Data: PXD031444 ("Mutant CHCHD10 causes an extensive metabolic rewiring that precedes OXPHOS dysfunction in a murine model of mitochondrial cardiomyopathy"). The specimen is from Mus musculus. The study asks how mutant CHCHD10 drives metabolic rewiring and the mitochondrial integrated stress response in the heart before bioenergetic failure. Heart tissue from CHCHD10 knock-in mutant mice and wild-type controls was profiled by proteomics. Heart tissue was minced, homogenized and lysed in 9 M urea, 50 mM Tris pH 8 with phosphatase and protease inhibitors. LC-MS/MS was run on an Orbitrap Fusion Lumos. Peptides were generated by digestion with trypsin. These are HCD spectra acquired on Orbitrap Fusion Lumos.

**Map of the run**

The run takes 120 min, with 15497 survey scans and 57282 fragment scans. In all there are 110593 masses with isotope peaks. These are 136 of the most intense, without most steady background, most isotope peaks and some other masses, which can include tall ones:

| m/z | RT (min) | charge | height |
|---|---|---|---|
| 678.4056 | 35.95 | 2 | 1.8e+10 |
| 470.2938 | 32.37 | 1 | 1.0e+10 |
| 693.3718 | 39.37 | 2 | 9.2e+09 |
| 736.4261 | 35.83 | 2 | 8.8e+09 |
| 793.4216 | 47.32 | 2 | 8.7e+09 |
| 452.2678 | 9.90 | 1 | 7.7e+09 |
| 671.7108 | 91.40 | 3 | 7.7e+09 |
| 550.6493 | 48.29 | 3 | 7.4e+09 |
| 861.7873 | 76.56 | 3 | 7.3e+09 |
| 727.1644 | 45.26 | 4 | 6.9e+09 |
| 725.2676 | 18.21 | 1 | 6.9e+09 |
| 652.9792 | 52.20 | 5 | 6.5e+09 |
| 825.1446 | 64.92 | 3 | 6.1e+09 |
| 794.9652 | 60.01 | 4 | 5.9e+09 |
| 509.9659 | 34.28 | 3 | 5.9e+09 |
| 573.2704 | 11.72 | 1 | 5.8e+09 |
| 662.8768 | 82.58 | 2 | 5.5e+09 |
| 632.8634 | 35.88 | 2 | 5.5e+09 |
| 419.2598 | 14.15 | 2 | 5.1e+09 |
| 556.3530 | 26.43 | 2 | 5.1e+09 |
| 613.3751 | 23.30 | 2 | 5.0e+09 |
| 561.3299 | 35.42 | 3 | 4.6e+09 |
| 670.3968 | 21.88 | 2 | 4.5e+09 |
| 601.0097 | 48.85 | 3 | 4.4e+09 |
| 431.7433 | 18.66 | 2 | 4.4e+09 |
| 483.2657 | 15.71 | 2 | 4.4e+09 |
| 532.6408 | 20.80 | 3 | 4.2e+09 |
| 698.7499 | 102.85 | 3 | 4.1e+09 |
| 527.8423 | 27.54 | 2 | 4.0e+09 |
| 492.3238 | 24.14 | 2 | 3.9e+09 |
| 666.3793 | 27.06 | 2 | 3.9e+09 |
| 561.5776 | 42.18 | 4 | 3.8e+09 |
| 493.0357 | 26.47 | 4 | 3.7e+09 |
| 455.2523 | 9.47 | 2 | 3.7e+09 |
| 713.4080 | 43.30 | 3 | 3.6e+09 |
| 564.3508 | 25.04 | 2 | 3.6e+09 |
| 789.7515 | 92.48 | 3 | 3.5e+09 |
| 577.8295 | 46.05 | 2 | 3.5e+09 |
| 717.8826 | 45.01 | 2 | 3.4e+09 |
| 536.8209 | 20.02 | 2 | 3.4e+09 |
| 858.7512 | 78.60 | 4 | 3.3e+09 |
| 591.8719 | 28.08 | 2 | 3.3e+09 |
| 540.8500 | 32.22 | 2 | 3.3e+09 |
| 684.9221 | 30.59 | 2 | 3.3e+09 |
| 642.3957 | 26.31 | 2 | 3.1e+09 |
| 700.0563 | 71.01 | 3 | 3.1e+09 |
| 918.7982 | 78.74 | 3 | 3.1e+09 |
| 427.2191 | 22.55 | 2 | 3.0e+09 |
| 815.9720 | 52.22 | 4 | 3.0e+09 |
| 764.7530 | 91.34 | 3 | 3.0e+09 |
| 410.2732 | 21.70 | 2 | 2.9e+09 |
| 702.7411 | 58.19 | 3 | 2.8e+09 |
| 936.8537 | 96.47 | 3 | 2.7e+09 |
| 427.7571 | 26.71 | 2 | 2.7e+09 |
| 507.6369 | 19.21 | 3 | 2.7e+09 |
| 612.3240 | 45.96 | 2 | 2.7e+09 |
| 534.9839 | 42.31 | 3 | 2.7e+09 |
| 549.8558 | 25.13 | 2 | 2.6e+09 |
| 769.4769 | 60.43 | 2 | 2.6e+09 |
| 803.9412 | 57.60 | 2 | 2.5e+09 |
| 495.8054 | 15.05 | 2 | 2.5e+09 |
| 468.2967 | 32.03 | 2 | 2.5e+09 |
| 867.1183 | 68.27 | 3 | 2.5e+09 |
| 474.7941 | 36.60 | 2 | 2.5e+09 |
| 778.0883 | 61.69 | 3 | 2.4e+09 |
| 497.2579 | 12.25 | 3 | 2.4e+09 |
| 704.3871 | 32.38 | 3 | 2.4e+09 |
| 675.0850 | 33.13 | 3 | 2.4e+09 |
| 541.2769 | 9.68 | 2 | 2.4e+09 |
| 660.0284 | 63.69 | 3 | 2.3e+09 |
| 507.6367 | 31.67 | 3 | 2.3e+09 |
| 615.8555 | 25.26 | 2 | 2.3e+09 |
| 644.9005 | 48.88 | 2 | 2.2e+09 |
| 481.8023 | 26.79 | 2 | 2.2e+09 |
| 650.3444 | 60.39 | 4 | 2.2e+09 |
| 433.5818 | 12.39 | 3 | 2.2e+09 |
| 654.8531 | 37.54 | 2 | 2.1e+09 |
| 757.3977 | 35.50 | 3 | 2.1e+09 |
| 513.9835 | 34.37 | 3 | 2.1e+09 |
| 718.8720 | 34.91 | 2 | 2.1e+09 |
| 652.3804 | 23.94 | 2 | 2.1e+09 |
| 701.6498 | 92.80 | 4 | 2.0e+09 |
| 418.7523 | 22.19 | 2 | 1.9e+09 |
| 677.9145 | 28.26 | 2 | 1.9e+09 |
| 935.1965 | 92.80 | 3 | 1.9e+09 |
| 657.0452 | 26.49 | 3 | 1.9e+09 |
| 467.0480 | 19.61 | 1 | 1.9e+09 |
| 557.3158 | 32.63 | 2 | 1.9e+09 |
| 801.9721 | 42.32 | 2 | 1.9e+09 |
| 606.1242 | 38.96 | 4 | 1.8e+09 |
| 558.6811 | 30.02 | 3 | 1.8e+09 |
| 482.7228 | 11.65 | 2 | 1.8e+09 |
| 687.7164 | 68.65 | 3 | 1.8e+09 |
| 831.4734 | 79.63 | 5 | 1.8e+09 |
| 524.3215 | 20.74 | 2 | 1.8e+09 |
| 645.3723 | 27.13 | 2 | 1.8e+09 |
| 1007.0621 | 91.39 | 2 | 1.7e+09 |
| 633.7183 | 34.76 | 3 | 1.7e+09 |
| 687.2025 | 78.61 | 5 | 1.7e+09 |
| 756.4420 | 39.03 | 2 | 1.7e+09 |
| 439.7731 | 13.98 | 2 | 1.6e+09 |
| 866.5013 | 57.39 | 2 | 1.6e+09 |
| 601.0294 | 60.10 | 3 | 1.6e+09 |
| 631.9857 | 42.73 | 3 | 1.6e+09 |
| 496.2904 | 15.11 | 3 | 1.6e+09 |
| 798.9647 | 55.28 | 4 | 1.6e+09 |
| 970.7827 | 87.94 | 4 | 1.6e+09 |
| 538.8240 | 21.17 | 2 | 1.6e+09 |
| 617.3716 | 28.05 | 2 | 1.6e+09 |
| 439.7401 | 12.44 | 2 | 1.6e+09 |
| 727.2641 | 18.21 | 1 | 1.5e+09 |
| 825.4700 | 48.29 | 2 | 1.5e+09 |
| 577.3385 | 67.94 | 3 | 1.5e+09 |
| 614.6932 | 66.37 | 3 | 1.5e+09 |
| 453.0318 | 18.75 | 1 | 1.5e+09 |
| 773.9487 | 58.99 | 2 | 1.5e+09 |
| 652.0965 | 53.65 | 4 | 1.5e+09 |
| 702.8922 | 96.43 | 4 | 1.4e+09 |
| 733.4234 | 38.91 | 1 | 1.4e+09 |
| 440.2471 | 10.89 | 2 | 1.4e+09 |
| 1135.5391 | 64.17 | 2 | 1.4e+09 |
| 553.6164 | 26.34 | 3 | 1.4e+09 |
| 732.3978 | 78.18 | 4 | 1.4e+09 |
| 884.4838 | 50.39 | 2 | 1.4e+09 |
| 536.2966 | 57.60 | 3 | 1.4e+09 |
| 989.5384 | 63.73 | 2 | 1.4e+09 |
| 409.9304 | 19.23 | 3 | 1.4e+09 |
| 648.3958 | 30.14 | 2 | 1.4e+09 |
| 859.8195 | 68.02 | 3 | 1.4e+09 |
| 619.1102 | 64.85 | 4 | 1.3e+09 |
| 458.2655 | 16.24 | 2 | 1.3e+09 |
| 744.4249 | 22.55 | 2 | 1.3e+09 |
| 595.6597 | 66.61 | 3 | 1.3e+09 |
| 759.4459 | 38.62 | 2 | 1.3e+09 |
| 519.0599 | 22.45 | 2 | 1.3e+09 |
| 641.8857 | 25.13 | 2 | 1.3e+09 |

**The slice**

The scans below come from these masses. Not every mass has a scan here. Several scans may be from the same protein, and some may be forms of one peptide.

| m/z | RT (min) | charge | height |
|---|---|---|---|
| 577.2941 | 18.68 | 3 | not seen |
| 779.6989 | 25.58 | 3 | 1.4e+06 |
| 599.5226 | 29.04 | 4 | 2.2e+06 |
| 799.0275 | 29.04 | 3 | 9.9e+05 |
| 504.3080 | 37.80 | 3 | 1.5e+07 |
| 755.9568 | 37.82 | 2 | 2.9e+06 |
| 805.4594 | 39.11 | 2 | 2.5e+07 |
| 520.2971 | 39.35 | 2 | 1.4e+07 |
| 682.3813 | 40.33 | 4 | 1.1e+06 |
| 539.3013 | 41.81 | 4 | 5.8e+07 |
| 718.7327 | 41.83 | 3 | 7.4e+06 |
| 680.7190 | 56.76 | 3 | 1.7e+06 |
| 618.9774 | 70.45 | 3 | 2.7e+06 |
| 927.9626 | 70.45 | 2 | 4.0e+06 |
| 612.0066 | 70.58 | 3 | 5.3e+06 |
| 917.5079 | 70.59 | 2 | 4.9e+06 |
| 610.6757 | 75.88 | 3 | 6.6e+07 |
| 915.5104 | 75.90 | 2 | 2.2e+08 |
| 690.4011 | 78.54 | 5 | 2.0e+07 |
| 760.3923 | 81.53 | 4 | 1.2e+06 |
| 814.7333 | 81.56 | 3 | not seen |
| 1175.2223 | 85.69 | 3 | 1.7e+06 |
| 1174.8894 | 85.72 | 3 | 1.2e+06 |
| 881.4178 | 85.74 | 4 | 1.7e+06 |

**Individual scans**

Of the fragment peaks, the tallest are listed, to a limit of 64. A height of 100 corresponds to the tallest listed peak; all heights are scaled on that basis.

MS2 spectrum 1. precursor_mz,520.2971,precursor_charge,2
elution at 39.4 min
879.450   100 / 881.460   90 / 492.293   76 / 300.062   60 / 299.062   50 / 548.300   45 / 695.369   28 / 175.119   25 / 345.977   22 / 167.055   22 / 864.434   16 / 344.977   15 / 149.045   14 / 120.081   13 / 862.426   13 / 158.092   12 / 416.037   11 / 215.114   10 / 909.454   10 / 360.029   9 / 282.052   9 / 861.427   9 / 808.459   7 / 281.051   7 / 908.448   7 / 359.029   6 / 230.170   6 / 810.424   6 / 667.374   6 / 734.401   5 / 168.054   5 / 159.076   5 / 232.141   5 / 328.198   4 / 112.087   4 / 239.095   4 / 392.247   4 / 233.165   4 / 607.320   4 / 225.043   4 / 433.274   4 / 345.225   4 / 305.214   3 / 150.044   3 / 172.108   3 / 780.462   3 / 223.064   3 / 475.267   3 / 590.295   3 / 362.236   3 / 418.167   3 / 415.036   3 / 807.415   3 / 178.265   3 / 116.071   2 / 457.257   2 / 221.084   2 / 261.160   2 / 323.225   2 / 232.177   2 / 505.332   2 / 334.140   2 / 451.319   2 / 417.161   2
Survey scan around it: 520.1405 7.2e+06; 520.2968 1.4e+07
Best candidate: [TMTpro]-GADFLGR
Confidence in the match: 99%
Close rivals: none in contention
Source protein: Aspartate aminotransferase, cytoplasmic (Got1, P05201)
What each peak is: 112.087 imm R-NH3, 120.081 imm F, 158.092 y1-NH3, 175.119 y1, 215.114 y2-NH3, 232.141 y2, 305.214 intact tag, 328.198 y3-NH3, 334.140 internal-ADF, 345.225 y3, 362.236 b1, 433.274 b2, 475.267 y4-NH3, 492.293 y4, 548.300 b3, 590.295 y5-NH3, 607.320 y5, 667.374 a4, 695.369 b4, 780.462 a5, 808.459 b5

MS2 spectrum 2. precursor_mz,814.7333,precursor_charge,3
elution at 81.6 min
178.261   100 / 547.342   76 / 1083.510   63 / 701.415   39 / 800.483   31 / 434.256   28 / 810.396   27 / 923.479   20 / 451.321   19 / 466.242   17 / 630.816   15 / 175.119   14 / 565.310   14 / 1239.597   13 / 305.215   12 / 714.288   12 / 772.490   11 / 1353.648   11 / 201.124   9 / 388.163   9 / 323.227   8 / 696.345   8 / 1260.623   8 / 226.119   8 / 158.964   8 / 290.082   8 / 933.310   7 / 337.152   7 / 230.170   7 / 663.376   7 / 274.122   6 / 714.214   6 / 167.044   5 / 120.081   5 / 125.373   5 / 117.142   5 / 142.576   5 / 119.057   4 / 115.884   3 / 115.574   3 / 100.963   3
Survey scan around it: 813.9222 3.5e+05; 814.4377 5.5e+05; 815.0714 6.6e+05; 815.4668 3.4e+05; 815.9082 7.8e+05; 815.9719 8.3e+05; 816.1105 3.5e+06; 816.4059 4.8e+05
Best candidate: [TMTpro]-EIPGVC[Carbamidomethyl]ENGVC[Carbamidomethyl]INMVGSFR
Confidence in the match: 99%
Close rivals: none in contention
Source protein: Fibrillin-1 (Fbn1, Q61554)
What each peak is: 120.081 imm F, 175.119 y1, 274.122 internal-C[Carbamidomethyl]I, 290.082 internal-C[Carbamidomethyl]E, 305.215 intact tag, 388.163 internal-C[Carbamidomethyl]IN, 434.256 b1, 466.242 y4, 547.342 b2, 565.310 y5, 696.345 y6, 701.415 b4, 772.490 a5, 800.483 b5, 810.396 y7, 923.479 y8, 1083.510 y9, 1239.597 y11, 1260.623 b9, 1353.648 y12

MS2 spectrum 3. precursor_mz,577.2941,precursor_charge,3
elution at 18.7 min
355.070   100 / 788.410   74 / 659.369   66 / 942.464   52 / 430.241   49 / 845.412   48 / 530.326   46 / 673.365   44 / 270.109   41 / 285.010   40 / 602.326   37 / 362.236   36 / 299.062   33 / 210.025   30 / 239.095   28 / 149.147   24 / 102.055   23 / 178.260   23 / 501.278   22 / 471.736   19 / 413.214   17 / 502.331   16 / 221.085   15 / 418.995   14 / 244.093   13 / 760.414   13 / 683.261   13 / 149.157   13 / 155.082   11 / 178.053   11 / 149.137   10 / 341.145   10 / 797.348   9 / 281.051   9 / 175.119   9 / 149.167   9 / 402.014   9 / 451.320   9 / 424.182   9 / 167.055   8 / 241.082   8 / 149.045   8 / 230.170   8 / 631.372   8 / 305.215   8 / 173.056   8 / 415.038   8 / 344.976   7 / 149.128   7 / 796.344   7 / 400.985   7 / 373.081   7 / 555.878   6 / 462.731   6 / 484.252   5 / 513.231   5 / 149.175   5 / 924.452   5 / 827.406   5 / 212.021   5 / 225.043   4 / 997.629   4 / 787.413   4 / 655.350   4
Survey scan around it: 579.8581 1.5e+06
Best candidate: [TMTpro]-GPAEEPGDATAPGTR
Confidence in the match: 99%
Close rivals: none in contention
Source protein: Succinate dehydrogenase assembly factor 1, mitochondrial (Sdhaf1, Q3U276)
What each peak is: 102.055 imm E, 155.082 internal-PG, 173.056 internal-GD, 175.119 y1, 244.093 internal-GDA, 270.109 internal-PGD, 305.215 intact tag, 341.145 internal-PGDA, 362.236 b1, 413.214 y4-NH3, 430.241 y4, 462.731 y10-H2O++, 471.736 y10++, 484.252 y5-NH3, 501.278 y5, 502.331 a3, 513.231 internal-PGDATA, 530.326 b3, 602.326 y6, 631.372 a4, 655.350 y7-H2O, 659.369 b4, 673.365 y7, 760.414 a5, 788.410 b5, 827.406 y9-H2O, 845.412 y9, 924.452 y10-H2O, 942.464 y10

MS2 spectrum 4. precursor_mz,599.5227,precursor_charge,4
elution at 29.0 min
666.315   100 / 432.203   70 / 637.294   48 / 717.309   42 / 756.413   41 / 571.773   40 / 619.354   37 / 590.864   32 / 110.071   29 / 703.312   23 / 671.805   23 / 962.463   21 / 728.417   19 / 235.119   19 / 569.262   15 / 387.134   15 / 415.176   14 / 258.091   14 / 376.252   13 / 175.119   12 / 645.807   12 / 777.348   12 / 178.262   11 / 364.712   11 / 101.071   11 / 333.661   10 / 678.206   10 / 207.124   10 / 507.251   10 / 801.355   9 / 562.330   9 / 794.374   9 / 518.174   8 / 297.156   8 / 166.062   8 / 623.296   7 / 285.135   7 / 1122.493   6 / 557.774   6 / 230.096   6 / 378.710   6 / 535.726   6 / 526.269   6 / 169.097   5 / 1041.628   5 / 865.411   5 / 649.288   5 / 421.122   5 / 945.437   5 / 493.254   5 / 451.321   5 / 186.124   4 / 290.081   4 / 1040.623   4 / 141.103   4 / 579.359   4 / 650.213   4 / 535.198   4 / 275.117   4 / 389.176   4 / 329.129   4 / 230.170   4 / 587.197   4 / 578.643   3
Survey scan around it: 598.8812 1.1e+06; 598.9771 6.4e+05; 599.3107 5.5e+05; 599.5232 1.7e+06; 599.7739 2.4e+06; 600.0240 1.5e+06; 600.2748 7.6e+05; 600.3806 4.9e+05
Best candidate: [TMTpro]-AWGHPC[Carbamidomethyl]EMC[Carbamidomethyl]PAQPHPC[Carbamidomethyl]R
Confidence in the match: 99%
Close rivals: none in contention
Source protein: Fibrillin-1 (Fbn1, Q61554)
What each peak is: 101.071 imm Q, 110.071 imm H, 141.103 internal-PA-CO, 169.097 internal-PA, 175.119 y1, 207.124 internal-HP-CO, 230.096 internal-PC[Carbamidomethyl]-CO, 235.119 internal-HP, 258.091 internal-PC[Carbamidomethyl], 285.135 y4++, 290.081 internal-C[Carbamidomethyl]E, 297.156 internal-PAQ, 329.129 internal-C[Carbamidomethyl]PA, 333.661 y5++, 376.252 b1, 378.710 b4++, 387.134 internal-PC[Carbamidomethyl]E, 389.176 y6-NH3++, 415.176 y3-NH3, 421.122 internal-C[Carbamidomethyl]EM, 432.203 y3, 507.251 b6++, 518.174 internal-PC[Carbamidomethyl]EM, 562.330 b2, 569.262 y4, 571.773 b7++, 619.354 b3, 637.294 b8++, 649.288 y5-NH3, 666.315 y5, 678.206 internal-PC[Carbamidomethyl]EMC[Carbamidomethyl], 717.309 b9++, 728.417 a4, 756.413 b4, 777.348 y6-NH3, 794.374 y6, 801.355 b11++, 865.411 y7, 945.437 y8-NH3, 962.463 y8, 1122.493 y9

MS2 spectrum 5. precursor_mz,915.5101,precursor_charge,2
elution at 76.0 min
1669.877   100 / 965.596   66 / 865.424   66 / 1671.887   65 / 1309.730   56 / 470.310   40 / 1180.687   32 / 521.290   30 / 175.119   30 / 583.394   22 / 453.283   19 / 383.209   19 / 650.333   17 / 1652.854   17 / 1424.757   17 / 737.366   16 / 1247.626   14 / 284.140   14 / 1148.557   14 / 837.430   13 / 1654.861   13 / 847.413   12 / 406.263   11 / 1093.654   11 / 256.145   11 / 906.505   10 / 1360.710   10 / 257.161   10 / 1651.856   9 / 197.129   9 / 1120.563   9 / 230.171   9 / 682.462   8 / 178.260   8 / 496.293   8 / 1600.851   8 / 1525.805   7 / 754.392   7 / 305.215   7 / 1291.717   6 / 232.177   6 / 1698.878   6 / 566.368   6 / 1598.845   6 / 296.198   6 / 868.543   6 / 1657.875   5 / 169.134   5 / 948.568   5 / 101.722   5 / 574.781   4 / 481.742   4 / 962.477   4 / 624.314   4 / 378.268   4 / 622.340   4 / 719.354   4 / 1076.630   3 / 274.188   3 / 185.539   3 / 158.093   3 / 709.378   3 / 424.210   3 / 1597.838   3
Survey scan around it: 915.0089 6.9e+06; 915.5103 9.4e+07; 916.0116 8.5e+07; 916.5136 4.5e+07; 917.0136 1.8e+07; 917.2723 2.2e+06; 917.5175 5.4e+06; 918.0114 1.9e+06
Best candidate: [TMTpro]-TDESQPWVLPVVR
Confidence in the match: 99%
Close rivals: none in contention
Source protein: Aspartate aminotransferase, cytoplasmic (Got1, P05201)
What each peak is: 158.093 y1-NH3, 169.134 internal-PV-CO, 175.119 y1, 197.129 internal-PV, 256.145 internal-PW-CO, 257.161 y2-NH3, 274.188 y2, 284.140 internal-PW, 296.198 internal-PVV, 305.215 intact tag, 378.268 a1, 383.209 internal-PWV, 406.263 b1, 453.283 y4-NH3, 470.310 y4, 496.293 internal-PWVL, 521.290 b2, 566.368 y5-NH3, 583.394 y5, 622.340 a3, 650.333 b3, 682.462 y6, 719.354 b4-H2O, 737.366 b4, 837.430 a5, 847.413 b5-H2O, 865.424 b5, 868.543 y7, 906.505 parent-H2O++, 948.568 y8-NH3, 962.477 b6, 965.596 y8, 1076.630 y9-NH3, 1093.654 y9, 1120.563 a7, 1148.557 b7, 1180.687 y10, 1247.626 b8, 1291.717 y11-H2O, 1309.730 y11, 1360.710 b9, 1424.757 y12

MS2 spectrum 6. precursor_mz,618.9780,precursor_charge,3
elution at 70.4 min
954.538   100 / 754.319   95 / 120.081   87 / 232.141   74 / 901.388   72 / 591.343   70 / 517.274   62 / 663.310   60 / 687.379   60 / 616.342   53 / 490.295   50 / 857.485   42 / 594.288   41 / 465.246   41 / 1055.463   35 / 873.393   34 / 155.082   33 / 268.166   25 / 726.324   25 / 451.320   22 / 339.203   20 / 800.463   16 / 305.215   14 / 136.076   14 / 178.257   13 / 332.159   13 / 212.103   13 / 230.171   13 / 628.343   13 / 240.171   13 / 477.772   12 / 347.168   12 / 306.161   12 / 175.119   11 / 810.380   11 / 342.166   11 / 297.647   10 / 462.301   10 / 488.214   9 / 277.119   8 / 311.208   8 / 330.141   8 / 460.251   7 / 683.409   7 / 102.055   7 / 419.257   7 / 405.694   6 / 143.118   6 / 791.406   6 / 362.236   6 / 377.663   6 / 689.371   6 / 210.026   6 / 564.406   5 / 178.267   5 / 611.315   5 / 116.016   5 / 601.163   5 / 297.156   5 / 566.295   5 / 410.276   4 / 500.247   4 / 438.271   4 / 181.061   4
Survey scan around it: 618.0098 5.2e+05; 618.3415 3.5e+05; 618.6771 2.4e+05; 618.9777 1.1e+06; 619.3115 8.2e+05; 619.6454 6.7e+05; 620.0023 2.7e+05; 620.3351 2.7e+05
Best candidate: [TMTpro]-C[Carbamidomethyl]EC[Carbamidomethyl]FPGLAVGLDGR
Confidence in the match: 99%
Close rivals: none in contention
Source protein: Fibrillin-1 (Fbn1, Q61554)
What each peak is: 102.055 imm E, 120.081 imm F, 155.082 internal-PG, 175.119 y1, 232.141 y2, 268.166 internal-PGL, 305.215 intact tag, 330.141 y3-NH3, 339.203 internal-PGLA, 347.168 y3, 438.271 internal-PGLAV, 460.251 y4, 465.246 b1, 477.772 y10++, 500.247 y5-NH3, 517.274 y5, 566.295 a2, 594.288 b2, 616.342 y6, 687.379 y7, 726.324 a3, 754.319 b3, 800.463 y8, 857.485 y9, 873.393 a4, 901.388 b4, 954.538 y10, 1055.463 b6

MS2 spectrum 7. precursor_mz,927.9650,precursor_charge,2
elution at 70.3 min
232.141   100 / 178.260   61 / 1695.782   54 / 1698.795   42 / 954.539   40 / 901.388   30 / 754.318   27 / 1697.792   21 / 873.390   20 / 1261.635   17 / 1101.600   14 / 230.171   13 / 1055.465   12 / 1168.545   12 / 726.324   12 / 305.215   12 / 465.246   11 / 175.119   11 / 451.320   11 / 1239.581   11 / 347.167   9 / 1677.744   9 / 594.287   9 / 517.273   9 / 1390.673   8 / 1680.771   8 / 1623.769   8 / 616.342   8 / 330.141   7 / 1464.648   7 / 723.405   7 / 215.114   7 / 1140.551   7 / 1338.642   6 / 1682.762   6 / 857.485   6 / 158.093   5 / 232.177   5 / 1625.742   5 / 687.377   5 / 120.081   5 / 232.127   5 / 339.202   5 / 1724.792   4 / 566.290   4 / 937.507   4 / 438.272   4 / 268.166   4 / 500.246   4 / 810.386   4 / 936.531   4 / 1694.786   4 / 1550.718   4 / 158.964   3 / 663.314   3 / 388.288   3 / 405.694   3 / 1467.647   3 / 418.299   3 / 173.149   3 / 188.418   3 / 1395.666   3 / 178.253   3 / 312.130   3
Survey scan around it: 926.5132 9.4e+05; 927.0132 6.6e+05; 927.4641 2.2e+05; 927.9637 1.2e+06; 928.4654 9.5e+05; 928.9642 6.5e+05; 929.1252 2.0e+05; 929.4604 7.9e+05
Same neutral mass as scan 6, in a different charge state and at about the same time. Recurring here: scan 6's y1, y2, y3, y5, y6, y7, y9 and y10.
Best candidate: [TMTpro]-C[Carbamidomethyl]EC[Carbamidomethyl]FPGLAVGLDGR
Confidence in the match: 99%
Close rivals: none in contention
Source protein: Fibrillin-1 (Fbn1, Q61554)
What each peak is: 120.081 imm F, 158.093 y1-NH3, 175.119 y1, 215.114 y2-NH3, 232.141 y2, 268.166 internal-PGL, 305.215 intact tag, 330.141 y3-NH3, 339.202 internal-PGLA, 347.167 y3, 438.272 internal-PGLAV, 465.246 b1, 500.246 y5-NH3, 517.273 y5, 566.290 a2, 594.287 b2, 616.342 y6, 687.377 y7, 726.324 a3, 754.318 b3, 857.485 y9, 873.390 a4, 901.388 b4, 936.531 y10-H2O, 937.507 y10-NH3, 954.539 y10, 1055.465 b6, 1101.600 y11, 1140.551 a7, 1168.545 b7, 1239.581 b8, 1261.635 y12, 1338.642 b9, 1390.673 y13, 1395.666 b10, 1623.769 b12

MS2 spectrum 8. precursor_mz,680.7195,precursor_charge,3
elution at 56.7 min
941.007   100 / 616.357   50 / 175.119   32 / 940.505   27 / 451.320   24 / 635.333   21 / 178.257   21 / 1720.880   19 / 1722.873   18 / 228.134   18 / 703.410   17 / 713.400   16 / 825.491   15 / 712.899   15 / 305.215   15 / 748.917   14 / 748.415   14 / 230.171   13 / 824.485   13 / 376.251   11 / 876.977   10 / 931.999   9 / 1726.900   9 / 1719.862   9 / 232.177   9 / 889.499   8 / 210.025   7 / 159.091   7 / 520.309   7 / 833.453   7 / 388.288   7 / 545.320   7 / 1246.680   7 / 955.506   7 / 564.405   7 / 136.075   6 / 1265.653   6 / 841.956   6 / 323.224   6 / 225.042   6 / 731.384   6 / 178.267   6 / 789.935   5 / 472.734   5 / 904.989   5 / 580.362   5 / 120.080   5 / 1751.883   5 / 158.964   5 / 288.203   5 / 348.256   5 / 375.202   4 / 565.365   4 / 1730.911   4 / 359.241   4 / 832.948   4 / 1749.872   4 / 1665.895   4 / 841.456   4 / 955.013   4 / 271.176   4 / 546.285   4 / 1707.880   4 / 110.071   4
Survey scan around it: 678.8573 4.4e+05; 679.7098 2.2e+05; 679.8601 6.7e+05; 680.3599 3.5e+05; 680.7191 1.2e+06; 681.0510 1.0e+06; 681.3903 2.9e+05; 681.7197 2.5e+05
Best candidate: [TMTpro]-ASGDLEK[TMTpro]DAWAIR
Confidence in the match: 99%
Close rivals: none in contention
Source protein: Aspartate aminotransferase, cytoplasmic (Got1, P05201)
What each peak is: 159.091 imm W, 175.119 y1, 271.176 y2-NH3, 288.203 y2, 305.215 intact tag, 348.256 a1, 359.241 y3, 376.251 b1, 520.309 b3, 545.320 y4, 616.357 y5, 635.333 b4, 703.410 y9++, 712.899 b8++, 713.400 b8++ 13C, 731.384 y6, 748.415 b5, 832.948 y12++, 833.453 y12++ 13C, 841.456 b10++, 841.956 b10++ 13C, 876.977 b11++

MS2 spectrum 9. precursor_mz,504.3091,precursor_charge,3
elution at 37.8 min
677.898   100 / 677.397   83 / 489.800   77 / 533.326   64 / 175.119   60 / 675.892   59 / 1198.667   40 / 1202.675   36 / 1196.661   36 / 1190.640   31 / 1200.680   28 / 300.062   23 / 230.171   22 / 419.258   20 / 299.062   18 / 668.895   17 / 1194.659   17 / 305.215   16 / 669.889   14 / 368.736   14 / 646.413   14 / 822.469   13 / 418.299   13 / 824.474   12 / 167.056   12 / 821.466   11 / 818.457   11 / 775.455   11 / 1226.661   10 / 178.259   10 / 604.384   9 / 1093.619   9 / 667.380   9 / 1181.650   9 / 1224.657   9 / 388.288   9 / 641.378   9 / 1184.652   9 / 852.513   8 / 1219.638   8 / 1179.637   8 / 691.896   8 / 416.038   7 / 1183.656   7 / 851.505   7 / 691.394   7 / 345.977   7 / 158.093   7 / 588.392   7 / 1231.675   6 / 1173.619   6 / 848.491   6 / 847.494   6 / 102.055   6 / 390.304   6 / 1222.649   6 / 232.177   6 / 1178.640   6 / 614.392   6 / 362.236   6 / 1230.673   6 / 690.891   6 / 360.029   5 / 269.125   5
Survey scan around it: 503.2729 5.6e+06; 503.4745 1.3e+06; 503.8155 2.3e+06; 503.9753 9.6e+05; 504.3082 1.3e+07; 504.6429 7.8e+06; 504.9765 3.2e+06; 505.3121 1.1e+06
Best candidate: [TMTpro]-IDLEK[TMTpro]ER
Confidence in the match: 98%
Close rivals: none in contention
Source protein: Ras-related protein Rab-21 (Rab21, P35282)
What each peak is: 102.055 imm E, 158.093 y1-NH3, 175.119 y1, 305.215 intact tag, 368.736 y3++, 390.304 a1, 418.299 b1, 489.800 y5++, 533.326 b2, 604.384 b5++, 646.413 b3, 691.394 internal-EK[TMTpro]E, 775.455 b4, 847.494 y4-H2O, 848.491 y4-H2O 13C, 1093.619 y6

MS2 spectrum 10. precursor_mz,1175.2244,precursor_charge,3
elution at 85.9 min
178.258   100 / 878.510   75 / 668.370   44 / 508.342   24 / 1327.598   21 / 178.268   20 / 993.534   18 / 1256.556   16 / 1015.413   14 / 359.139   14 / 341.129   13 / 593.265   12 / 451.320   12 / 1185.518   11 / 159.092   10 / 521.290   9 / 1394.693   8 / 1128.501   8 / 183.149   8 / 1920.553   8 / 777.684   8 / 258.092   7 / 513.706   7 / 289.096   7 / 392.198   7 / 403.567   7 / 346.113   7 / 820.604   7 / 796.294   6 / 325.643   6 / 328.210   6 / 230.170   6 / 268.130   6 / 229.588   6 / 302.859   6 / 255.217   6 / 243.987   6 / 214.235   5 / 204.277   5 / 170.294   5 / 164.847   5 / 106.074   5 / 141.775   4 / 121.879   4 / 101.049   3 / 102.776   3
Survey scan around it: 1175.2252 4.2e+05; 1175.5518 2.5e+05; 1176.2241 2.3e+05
Best candidate: [TMTpro]-SEC[Carbamidomethyl]C[Carbamidomethyl]SSLGAAWGSPC[Carbamidomethyl]TIC[Carbamidomethyl]QLDPIC[Carbamidomethyl]GK[TMTpro] with an M+1 precursor
Confidence in the match: 90%
Close rivals: none in contention
Source protein: Fibrillin-1 (Fbn1, Q61554)
What each peak is: 159.092 imm W, 258.092 internal-PC[Carbamidomethyl], 289.096 internal-C[Carbamidomethyl]Q, 341.129 internal-PC[Carbamidomethyl]T-H2O, 359.139 internal-PC[Carbamidomethyl]T, 451.320 y1, 508.342 y2, 521.290 b2, 668.370 y3, 878.510 y5, 993.534 y6, 1015.413 b6, 1128.501 b7, 1185.518 b8, 1256.556 b9, 1327.598 b10, 1394.693 y9

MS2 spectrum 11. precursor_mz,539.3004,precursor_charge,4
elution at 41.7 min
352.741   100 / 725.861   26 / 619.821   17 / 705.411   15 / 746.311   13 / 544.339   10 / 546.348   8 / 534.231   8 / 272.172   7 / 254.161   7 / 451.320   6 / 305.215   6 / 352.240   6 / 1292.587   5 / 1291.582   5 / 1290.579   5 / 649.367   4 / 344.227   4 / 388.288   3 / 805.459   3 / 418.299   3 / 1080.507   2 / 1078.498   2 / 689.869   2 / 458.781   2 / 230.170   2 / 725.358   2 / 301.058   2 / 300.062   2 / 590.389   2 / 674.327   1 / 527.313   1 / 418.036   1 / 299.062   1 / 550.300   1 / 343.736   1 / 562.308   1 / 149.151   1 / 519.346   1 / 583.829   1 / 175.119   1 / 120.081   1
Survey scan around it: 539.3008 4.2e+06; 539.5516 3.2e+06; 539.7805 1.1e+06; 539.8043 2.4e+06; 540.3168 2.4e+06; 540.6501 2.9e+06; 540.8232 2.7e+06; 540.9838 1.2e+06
Best candidate: [TMTpro]-LTADFRDDPDPRK[TMTpro]
Confidence in the match: 99%
Close rivals: none in contention
Source protein: Aspartate aminotransferase, cytoplasmic (Got1, P05201)
What each peak is: 120.081 imm F, 254.161 internal-PR, 305.215 intact tag, 344.227 y3-NH3++, 352.741 y3++, 418.299 b1, 451.320 y1, 458.781 y5++, 519.346 b2, 534.231 internal-DFRD, 562.308 b7++, 590.389 b3, 619.821 b8++, 705.411 b4, 725.861 b10++

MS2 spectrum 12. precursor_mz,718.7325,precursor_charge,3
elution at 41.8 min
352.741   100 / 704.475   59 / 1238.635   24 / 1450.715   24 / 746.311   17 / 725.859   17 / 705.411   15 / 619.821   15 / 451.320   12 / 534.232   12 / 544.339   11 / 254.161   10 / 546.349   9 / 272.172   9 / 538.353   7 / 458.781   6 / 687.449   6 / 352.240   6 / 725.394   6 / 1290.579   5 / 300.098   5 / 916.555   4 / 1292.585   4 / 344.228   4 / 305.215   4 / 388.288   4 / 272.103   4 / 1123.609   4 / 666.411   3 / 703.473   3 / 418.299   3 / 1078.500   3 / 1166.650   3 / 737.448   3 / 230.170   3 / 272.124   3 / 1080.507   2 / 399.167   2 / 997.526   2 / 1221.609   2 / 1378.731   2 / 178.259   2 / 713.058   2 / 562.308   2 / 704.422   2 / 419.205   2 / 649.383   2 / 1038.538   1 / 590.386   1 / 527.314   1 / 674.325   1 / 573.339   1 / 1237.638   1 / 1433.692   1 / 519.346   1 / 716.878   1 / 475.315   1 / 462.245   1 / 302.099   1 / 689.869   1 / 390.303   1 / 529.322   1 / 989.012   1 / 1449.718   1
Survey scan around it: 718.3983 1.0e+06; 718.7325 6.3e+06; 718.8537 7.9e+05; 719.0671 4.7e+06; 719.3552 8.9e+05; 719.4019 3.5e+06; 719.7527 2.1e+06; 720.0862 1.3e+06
The same neutral mass as scan 11, in a different charge state and at about the same time. Recurring here: that scan's b3, b4, b7++, b8++, b10++, y1, y3++ and y5++.
Best candidate: [TMTpro]-LTADFRDDPDPRK[TMTpro]
Confidence in the match: 99%
Close rivals: none in contention
Source protein: Aspartate aminotransferase, cytoplasmic (Got1, P05201)
What each peak is: 254.161 internal-PR, 305.215 intact tag, 344.228 y3-NH3++, 352.741 y3++, 390.303 a1, 418.299 b1, 419.205 internal-DFR, 451.320 y1, 458.781 y5++, 519.346 b2, 534.232 internal-DFRD, 562.308 b7++, 590.386 b3, 619.821 b8++, 687.449 y3-NH3, 704.475 y3, 705.411 b4, 713.058 parent-NH3+++, 716.878 y9-NH3++, 725.394 y9++, 725.859 b10++, 916.555 y5, 1123.609 b7, 1221.609 b8-NH3, 1238.635 b8, 1433.692 b10-NH3, 1450.715 b10

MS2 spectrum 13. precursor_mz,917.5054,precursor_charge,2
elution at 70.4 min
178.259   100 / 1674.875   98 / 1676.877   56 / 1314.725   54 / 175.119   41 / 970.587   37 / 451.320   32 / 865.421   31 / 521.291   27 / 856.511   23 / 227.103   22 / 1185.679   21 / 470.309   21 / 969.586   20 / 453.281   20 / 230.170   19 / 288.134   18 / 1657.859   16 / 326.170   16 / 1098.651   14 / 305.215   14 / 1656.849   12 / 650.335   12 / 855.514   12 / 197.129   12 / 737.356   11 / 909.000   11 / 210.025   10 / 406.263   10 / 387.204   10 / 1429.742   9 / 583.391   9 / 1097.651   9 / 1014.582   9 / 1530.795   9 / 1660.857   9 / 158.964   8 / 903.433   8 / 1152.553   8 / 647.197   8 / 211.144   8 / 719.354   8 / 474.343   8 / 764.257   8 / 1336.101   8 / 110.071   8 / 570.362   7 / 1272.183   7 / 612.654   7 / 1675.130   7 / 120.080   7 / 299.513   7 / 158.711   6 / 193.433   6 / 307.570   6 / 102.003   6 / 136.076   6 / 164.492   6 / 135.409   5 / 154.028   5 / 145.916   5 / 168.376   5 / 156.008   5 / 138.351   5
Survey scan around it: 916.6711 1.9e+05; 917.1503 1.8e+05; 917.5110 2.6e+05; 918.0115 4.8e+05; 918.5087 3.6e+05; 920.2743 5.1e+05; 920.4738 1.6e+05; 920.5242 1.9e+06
Compared with scan 5, the neutral mass is about 3.99 Da heavier. Recurring here: that scan's b1, b2, b3, b4, b5, y1, y4 and y5. Shifted by that mass: that scan's b7 to 1152.553, y8 to 969.586, y9 to 1097.651.
Best candidate: [TMTpro]-TDESQPW[Trp->Kynurenin]VLPVVR
Confidence in the match: 90%
Close rivals: none in contention
Source protein: Aspartate aminotransferase, cytoplasmic (Got1, P05201)
What each peak is: 175.119 y1, 305.215 intact tag, 387.204 internal-PW[Trp->Kynurenin]V, 406.263 b1, 453.281 y4-NH3, 470.309 y4, 521.291 b2, 583.391 y5, 650.335 b3, 719.354 b4-H2O, 737.356 b4, 855.514 y7-NH3, 865.421 b5, 909.000 parent-NH3++, 969.586 y8, 1097.651 y9, 1152.553 b7

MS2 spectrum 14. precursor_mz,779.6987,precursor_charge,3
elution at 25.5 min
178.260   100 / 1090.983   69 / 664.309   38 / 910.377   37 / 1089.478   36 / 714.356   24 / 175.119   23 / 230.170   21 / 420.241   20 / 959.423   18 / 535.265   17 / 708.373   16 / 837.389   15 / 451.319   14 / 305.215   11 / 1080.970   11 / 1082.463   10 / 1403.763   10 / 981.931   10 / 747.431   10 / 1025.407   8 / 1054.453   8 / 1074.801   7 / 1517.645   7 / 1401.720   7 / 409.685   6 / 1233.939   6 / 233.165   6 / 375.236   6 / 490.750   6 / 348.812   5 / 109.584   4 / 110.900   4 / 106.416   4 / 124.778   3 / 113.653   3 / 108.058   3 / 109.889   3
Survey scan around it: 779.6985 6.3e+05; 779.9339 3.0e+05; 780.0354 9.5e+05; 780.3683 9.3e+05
Best candidate: [TMTpro]-DGK[TMTpro]NC[Carbamidomethyl]EDMDEC[Carbamidomethyl]SIR
Confidence in the match: 99%
Close rivals: none in contention
Source protein: Fibrillin-1 (Fbn1, Q61554)
What each peak is: 175.119 y1, 305.215 intact tag, 375.236 y3, 420.241 b1, 535.265 y4, 664.309 y5, 714.356 b7++, 837.389 b9++, 910.377 y7, 959.423 y13++, 981.931 b11++, 1025.407 y8

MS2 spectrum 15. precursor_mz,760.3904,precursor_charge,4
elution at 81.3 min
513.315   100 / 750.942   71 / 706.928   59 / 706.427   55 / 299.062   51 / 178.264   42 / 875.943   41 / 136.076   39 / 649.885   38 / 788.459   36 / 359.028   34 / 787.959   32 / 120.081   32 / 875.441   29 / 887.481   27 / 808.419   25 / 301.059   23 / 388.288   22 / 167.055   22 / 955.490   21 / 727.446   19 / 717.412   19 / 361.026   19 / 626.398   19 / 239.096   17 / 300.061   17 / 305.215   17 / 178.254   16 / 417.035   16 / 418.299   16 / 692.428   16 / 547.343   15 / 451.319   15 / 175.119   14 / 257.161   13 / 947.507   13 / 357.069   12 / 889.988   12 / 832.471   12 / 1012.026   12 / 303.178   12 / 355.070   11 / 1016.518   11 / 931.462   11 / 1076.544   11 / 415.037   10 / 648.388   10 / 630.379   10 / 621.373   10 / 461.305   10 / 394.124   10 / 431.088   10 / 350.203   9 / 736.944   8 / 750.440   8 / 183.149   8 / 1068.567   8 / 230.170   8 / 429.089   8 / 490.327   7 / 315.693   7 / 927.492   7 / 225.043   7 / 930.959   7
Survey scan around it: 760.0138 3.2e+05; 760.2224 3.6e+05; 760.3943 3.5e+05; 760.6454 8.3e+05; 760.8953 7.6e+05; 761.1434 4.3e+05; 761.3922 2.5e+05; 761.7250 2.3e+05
Best candidate: [TMTpro]-LETC[Carbamidomethyl]FLK[TMTpro]YDDEEC[Carbamidomethyl]TLPIAGR
Confidence in the match: 99%
Close rivals: none in contention
Source protein: Fibrillin-1 (Fbn1, Q61554)
What each peak is: 120.081 imm F, 136.076 imm Y, 175.119 y1, 257.161 y5++, 303.178 y3, 305.215 intact tag, 394.124 internal-YDD, 418.299 b1, 513.315 y5, 547.343 b2, 626.398 y6, 630.379 b3-H2O, 648.388 b3, 727.446 y7, 750.942 b7++, 808.419 b4, 832.471 b8++, 887.481 y8, 889.988 b9++, 927.492 a5, 947.507 b10++, 955.490 b5, 1012.026 b11++, 1016.518 y9, 1068.567 b6, 1076.544 b12++

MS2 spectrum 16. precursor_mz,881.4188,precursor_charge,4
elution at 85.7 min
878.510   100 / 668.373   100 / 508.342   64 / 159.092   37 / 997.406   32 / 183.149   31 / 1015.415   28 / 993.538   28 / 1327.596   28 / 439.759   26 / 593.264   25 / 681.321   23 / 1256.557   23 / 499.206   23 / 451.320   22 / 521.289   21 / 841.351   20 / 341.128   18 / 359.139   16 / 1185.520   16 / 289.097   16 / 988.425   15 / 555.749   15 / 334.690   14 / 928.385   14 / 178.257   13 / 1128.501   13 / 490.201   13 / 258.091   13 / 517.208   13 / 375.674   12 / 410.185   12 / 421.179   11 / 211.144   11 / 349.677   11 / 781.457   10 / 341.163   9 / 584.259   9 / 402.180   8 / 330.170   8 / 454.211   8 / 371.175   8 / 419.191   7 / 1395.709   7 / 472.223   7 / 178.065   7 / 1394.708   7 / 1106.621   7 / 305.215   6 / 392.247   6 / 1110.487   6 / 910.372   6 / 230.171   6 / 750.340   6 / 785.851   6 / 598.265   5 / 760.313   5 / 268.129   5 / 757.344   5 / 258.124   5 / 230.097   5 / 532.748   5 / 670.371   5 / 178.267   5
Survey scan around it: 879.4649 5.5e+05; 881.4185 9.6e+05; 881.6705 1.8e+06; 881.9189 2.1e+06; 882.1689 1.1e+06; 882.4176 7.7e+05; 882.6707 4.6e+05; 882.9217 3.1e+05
Best candidate: [TMTpro]-SEC[Carbamidomethyl]C[Carbamidomethyl]SSLGAAWGSPC[Carbamidomethyl]TIC[Carbamidomethyl]QLDPIC[Carbamidomethyl]GK[TMTpro]
Confidence in the match: 99%
Close rivals: none in contention
Source protein: Fibrillin-1 (Fbn1, Q61554)
What each peak is: 159.092 imm W, 183.149 internal-PI-CO, 211.144 internal-PI, 230.097 internal-PC[Carbamidomethyl]-CO, 258.091 internal-PC[Carbamidomethyl], 258.124 internal-AW, 289.097 internal-C[Carbamidomethyl]Q, 305.215 intact tag, 334.690 y3++, 341.128 internal-PC[Carbamidomethyl]T-H2O, 359.139 internal-PC[Carbamidomethyl]T, 371.175 internal-PIC[Carbamidomethyl], 392.247 b1, 402.180 internal-IC[Carbamidomethyl]Q, 439.759 y5++, 451.320 y1, 472.223 internal-PC[Carbamidomethyl]TI, 508.342 y2, 517.208 internal-C[Carbamidomethyl]QLD, 521.289 b2, 668.373 y3, 681.321 b3, 760.313 internal-PC[Carbamidomethyl]TIC[Carbamidomethyl]Q, 781.457 y4, 841.351 b4, 878.510 y5, 910.372 b5-H2O, 928.385 b5, 993.538 y6, 997.406 b6-H2O, 1015.415 b6, 1106.621 y7, 1110.487 b7-H2O, 1128.501 b7, 1185.520 b8, 1256.557 b9, 1327.596 b10, 1394.708 y9, 1395.709 y9 13C

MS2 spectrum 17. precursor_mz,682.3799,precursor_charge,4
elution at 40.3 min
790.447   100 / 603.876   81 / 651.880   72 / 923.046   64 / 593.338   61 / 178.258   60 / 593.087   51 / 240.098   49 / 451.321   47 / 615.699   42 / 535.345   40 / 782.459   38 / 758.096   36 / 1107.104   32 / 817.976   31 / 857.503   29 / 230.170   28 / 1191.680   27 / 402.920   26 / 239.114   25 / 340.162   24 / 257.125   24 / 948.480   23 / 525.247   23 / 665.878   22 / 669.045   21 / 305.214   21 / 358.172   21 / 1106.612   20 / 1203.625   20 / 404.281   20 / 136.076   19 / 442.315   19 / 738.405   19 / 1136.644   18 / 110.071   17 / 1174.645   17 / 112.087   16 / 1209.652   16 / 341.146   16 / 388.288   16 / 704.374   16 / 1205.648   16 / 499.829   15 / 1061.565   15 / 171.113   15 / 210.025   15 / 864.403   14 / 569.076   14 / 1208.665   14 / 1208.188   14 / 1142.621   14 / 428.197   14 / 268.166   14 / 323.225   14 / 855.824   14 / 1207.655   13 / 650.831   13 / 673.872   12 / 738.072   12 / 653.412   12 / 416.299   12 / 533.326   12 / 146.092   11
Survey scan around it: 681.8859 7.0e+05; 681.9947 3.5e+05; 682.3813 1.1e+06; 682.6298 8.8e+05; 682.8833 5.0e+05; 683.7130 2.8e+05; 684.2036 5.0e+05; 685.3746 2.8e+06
Best candidate: QQTPPGLC[Carbamidomethyl]PLAGNSVHADK[TMTpro]K[TMTpro]
Confidence in the match: 99%
Close rivals: none in contention
Source protein: Oligoribonuclease, mitochondrial (Rexo2, Q9D8S4)
What each peak is: 110.071 imm H, 171.113 internal-GL, 239.114 b2-H2O, 240.098 b2-NH3, 257.125 b2, 268.166 internal-PGL, 305.214 intact tag, 340.162 b3-H2O, 341.146 b3-NH3, 358.172 b3, 402.920 y5+++, 428.197 internal-PGLC[Carbamidomethyl], 442.315 y2++, 451.321 y1, 499.829 y3++, 525.247 internal-PPGLC[Carbamidomethyl], 535.345 y4++, 593.087 y17++++, 593.338 y17++++ 13C, 603.876 y5++, 615.699 y12+++, 653.412 y6++, 669.045 y13+++, 704.374 b7-H2O, 758.096 y16+++, 782.459 y9++, 790.447 y17+++, 817.976 y10++, 864.403 b8-H2O, 923.046 y12++, 1136.644 y16++

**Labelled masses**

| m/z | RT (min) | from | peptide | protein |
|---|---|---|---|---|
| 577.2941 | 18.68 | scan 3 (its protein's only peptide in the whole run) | [TMTpro]-GPAEEPGDATAPGTR | Sdhaf1 (rests on one peptide) |
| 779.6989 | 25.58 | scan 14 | [TMTpro]-DGK[TMTpro]NC[Carbamidomethyl]EDMDEC[Carbamidomethyl]SIR | Fbn1 |
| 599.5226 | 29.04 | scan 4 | [TMTpro]-AWGHPC[Carbamidomethyl]EMC[Carbamidomethyl]PAQPHPC[Carbamidomethyl]R | Fbn1 |
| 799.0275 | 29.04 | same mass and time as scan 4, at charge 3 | [TMTpro]-AWGHPC[Carbamidomethyl]EMC[Carbamidomethyl]PAQPHPC[Carbamidomethyl]R | Fbn1 |
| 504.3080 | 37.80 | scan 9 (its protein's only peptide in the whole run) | [TMTpro]-IDLEK[TMTpro]ER | Rab21 (rests on one peptide) |
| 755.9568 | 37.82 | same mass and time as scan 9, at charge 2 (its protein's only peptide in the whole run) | [TMTpro]-IDLEK[TMTpro]ER | Rab21 (rests on one peptide) |
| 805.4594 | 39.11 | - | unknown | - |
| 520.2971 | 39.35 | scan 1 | [TMTpro]-GADFLGR | Got1 |
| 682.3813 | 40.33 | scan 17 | QQTPPGLC[Carbamidomethyl]PLAGNSVHADK[TMTpro]K[TMTpro] | Rexo2 |
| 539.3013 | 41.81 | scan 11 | [TMTpro]-LTADFRDDPDPRK[TMTpro] | Got1 |
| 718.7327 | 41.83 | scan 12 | [TMTpro]-LTADFRDDPDPRK[TMTpro] | Got1 |
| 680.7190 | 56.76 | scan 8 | [TMTpro]-ASGDLEK[TMTpro]DAWAIR | Got1 |
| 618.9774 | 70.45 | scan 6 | [TMTpro]-C[Carbamidomethyl]EC[Carbamidomethyl]FPGLAVGLDGR | Fbn1 |
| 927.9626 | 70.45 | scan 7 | [TMTpro]-C[Carbamidomethyl]EC[Carbamidomethyl]FPGLAVGLDGR | Fbn1 |
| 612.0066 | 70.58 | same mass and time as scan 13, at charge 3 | [TMTpro]-TDESQPW[Trp->Kynurenin]VLPVVR | Got1 |
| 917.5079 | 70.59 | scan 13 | [TMTpro]-TDESQPW[Trp->Kynurenin]VLPVVR | Got1 |
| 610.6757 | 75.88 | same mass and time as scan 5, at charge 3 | [TMTpro]-TDESQPWVLPVVR | Got1 |
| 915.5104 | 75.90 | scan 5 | [TMTpro]-TDESQPWVLPVVR | Got1 |
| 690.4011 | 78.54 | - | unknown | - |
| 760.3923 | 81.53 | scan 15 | [TMTpro]-LETC[Carbamidomethyl]FLK[TMTpro]YDDEEC[Carbamidomethyl]TLPIAGR | Fbn1 |
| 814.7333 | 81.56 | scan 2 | [TMTpro]-EIPGVC[Carbamidomethyl]ENGVC[Carbamidomethyl]INMVGSFR | Fbn1 |
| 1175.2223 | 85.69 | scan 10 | [TMTpro]-SEC[Carbamidomethyl]C[Carbamidomethyl]SSLGAAWGSPC[Carbamidomethyl]TIC[Carbamidomethyl]QLDPIC[Carbamidomethyl]GK[TMTpro] with an M+1 precursor | Fbn1 |
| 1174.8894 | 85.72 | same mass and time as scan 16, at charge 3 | [TMTpro]-SEC[Carbamidomethyl]C[Carbamidomethyl]SSLGAAWGSPC[Carbamidomethyl]TIC[Carbamidomethyl]QLDPIC[Carbamidomethyl]GK[TMTpro] | Fbn1 |
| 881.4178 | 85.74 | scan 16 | [TMTpro]-SEC[Carbamidomethyl]C[Carbamidomethyl]SSLGAAWGSPC[Carbamidomethyl]TIC[Carbamidomethyl]QLDPIC[Carbamidomethyl]GK[TMTpro] | Fbn1 |

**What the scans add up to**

- Scans 1, 5, 8, 11, 12 and 13: 4 peptides of Aspartate aminotransferase, cytoplasmic (Got1, P05201). These scans cover residues 21-33, 43-55, 116-122 and 230-242 of its 413 residues.
- Scans 2, 4, 6, 7, 10, 14, 15 and 16: 6 peptides of Fibrillin-1 (Fbn1, Q61554). These scans cover residues 216-232, 568-581, 639-652, 875-900, 957-976 and 1774-1792 of its 2873 residues.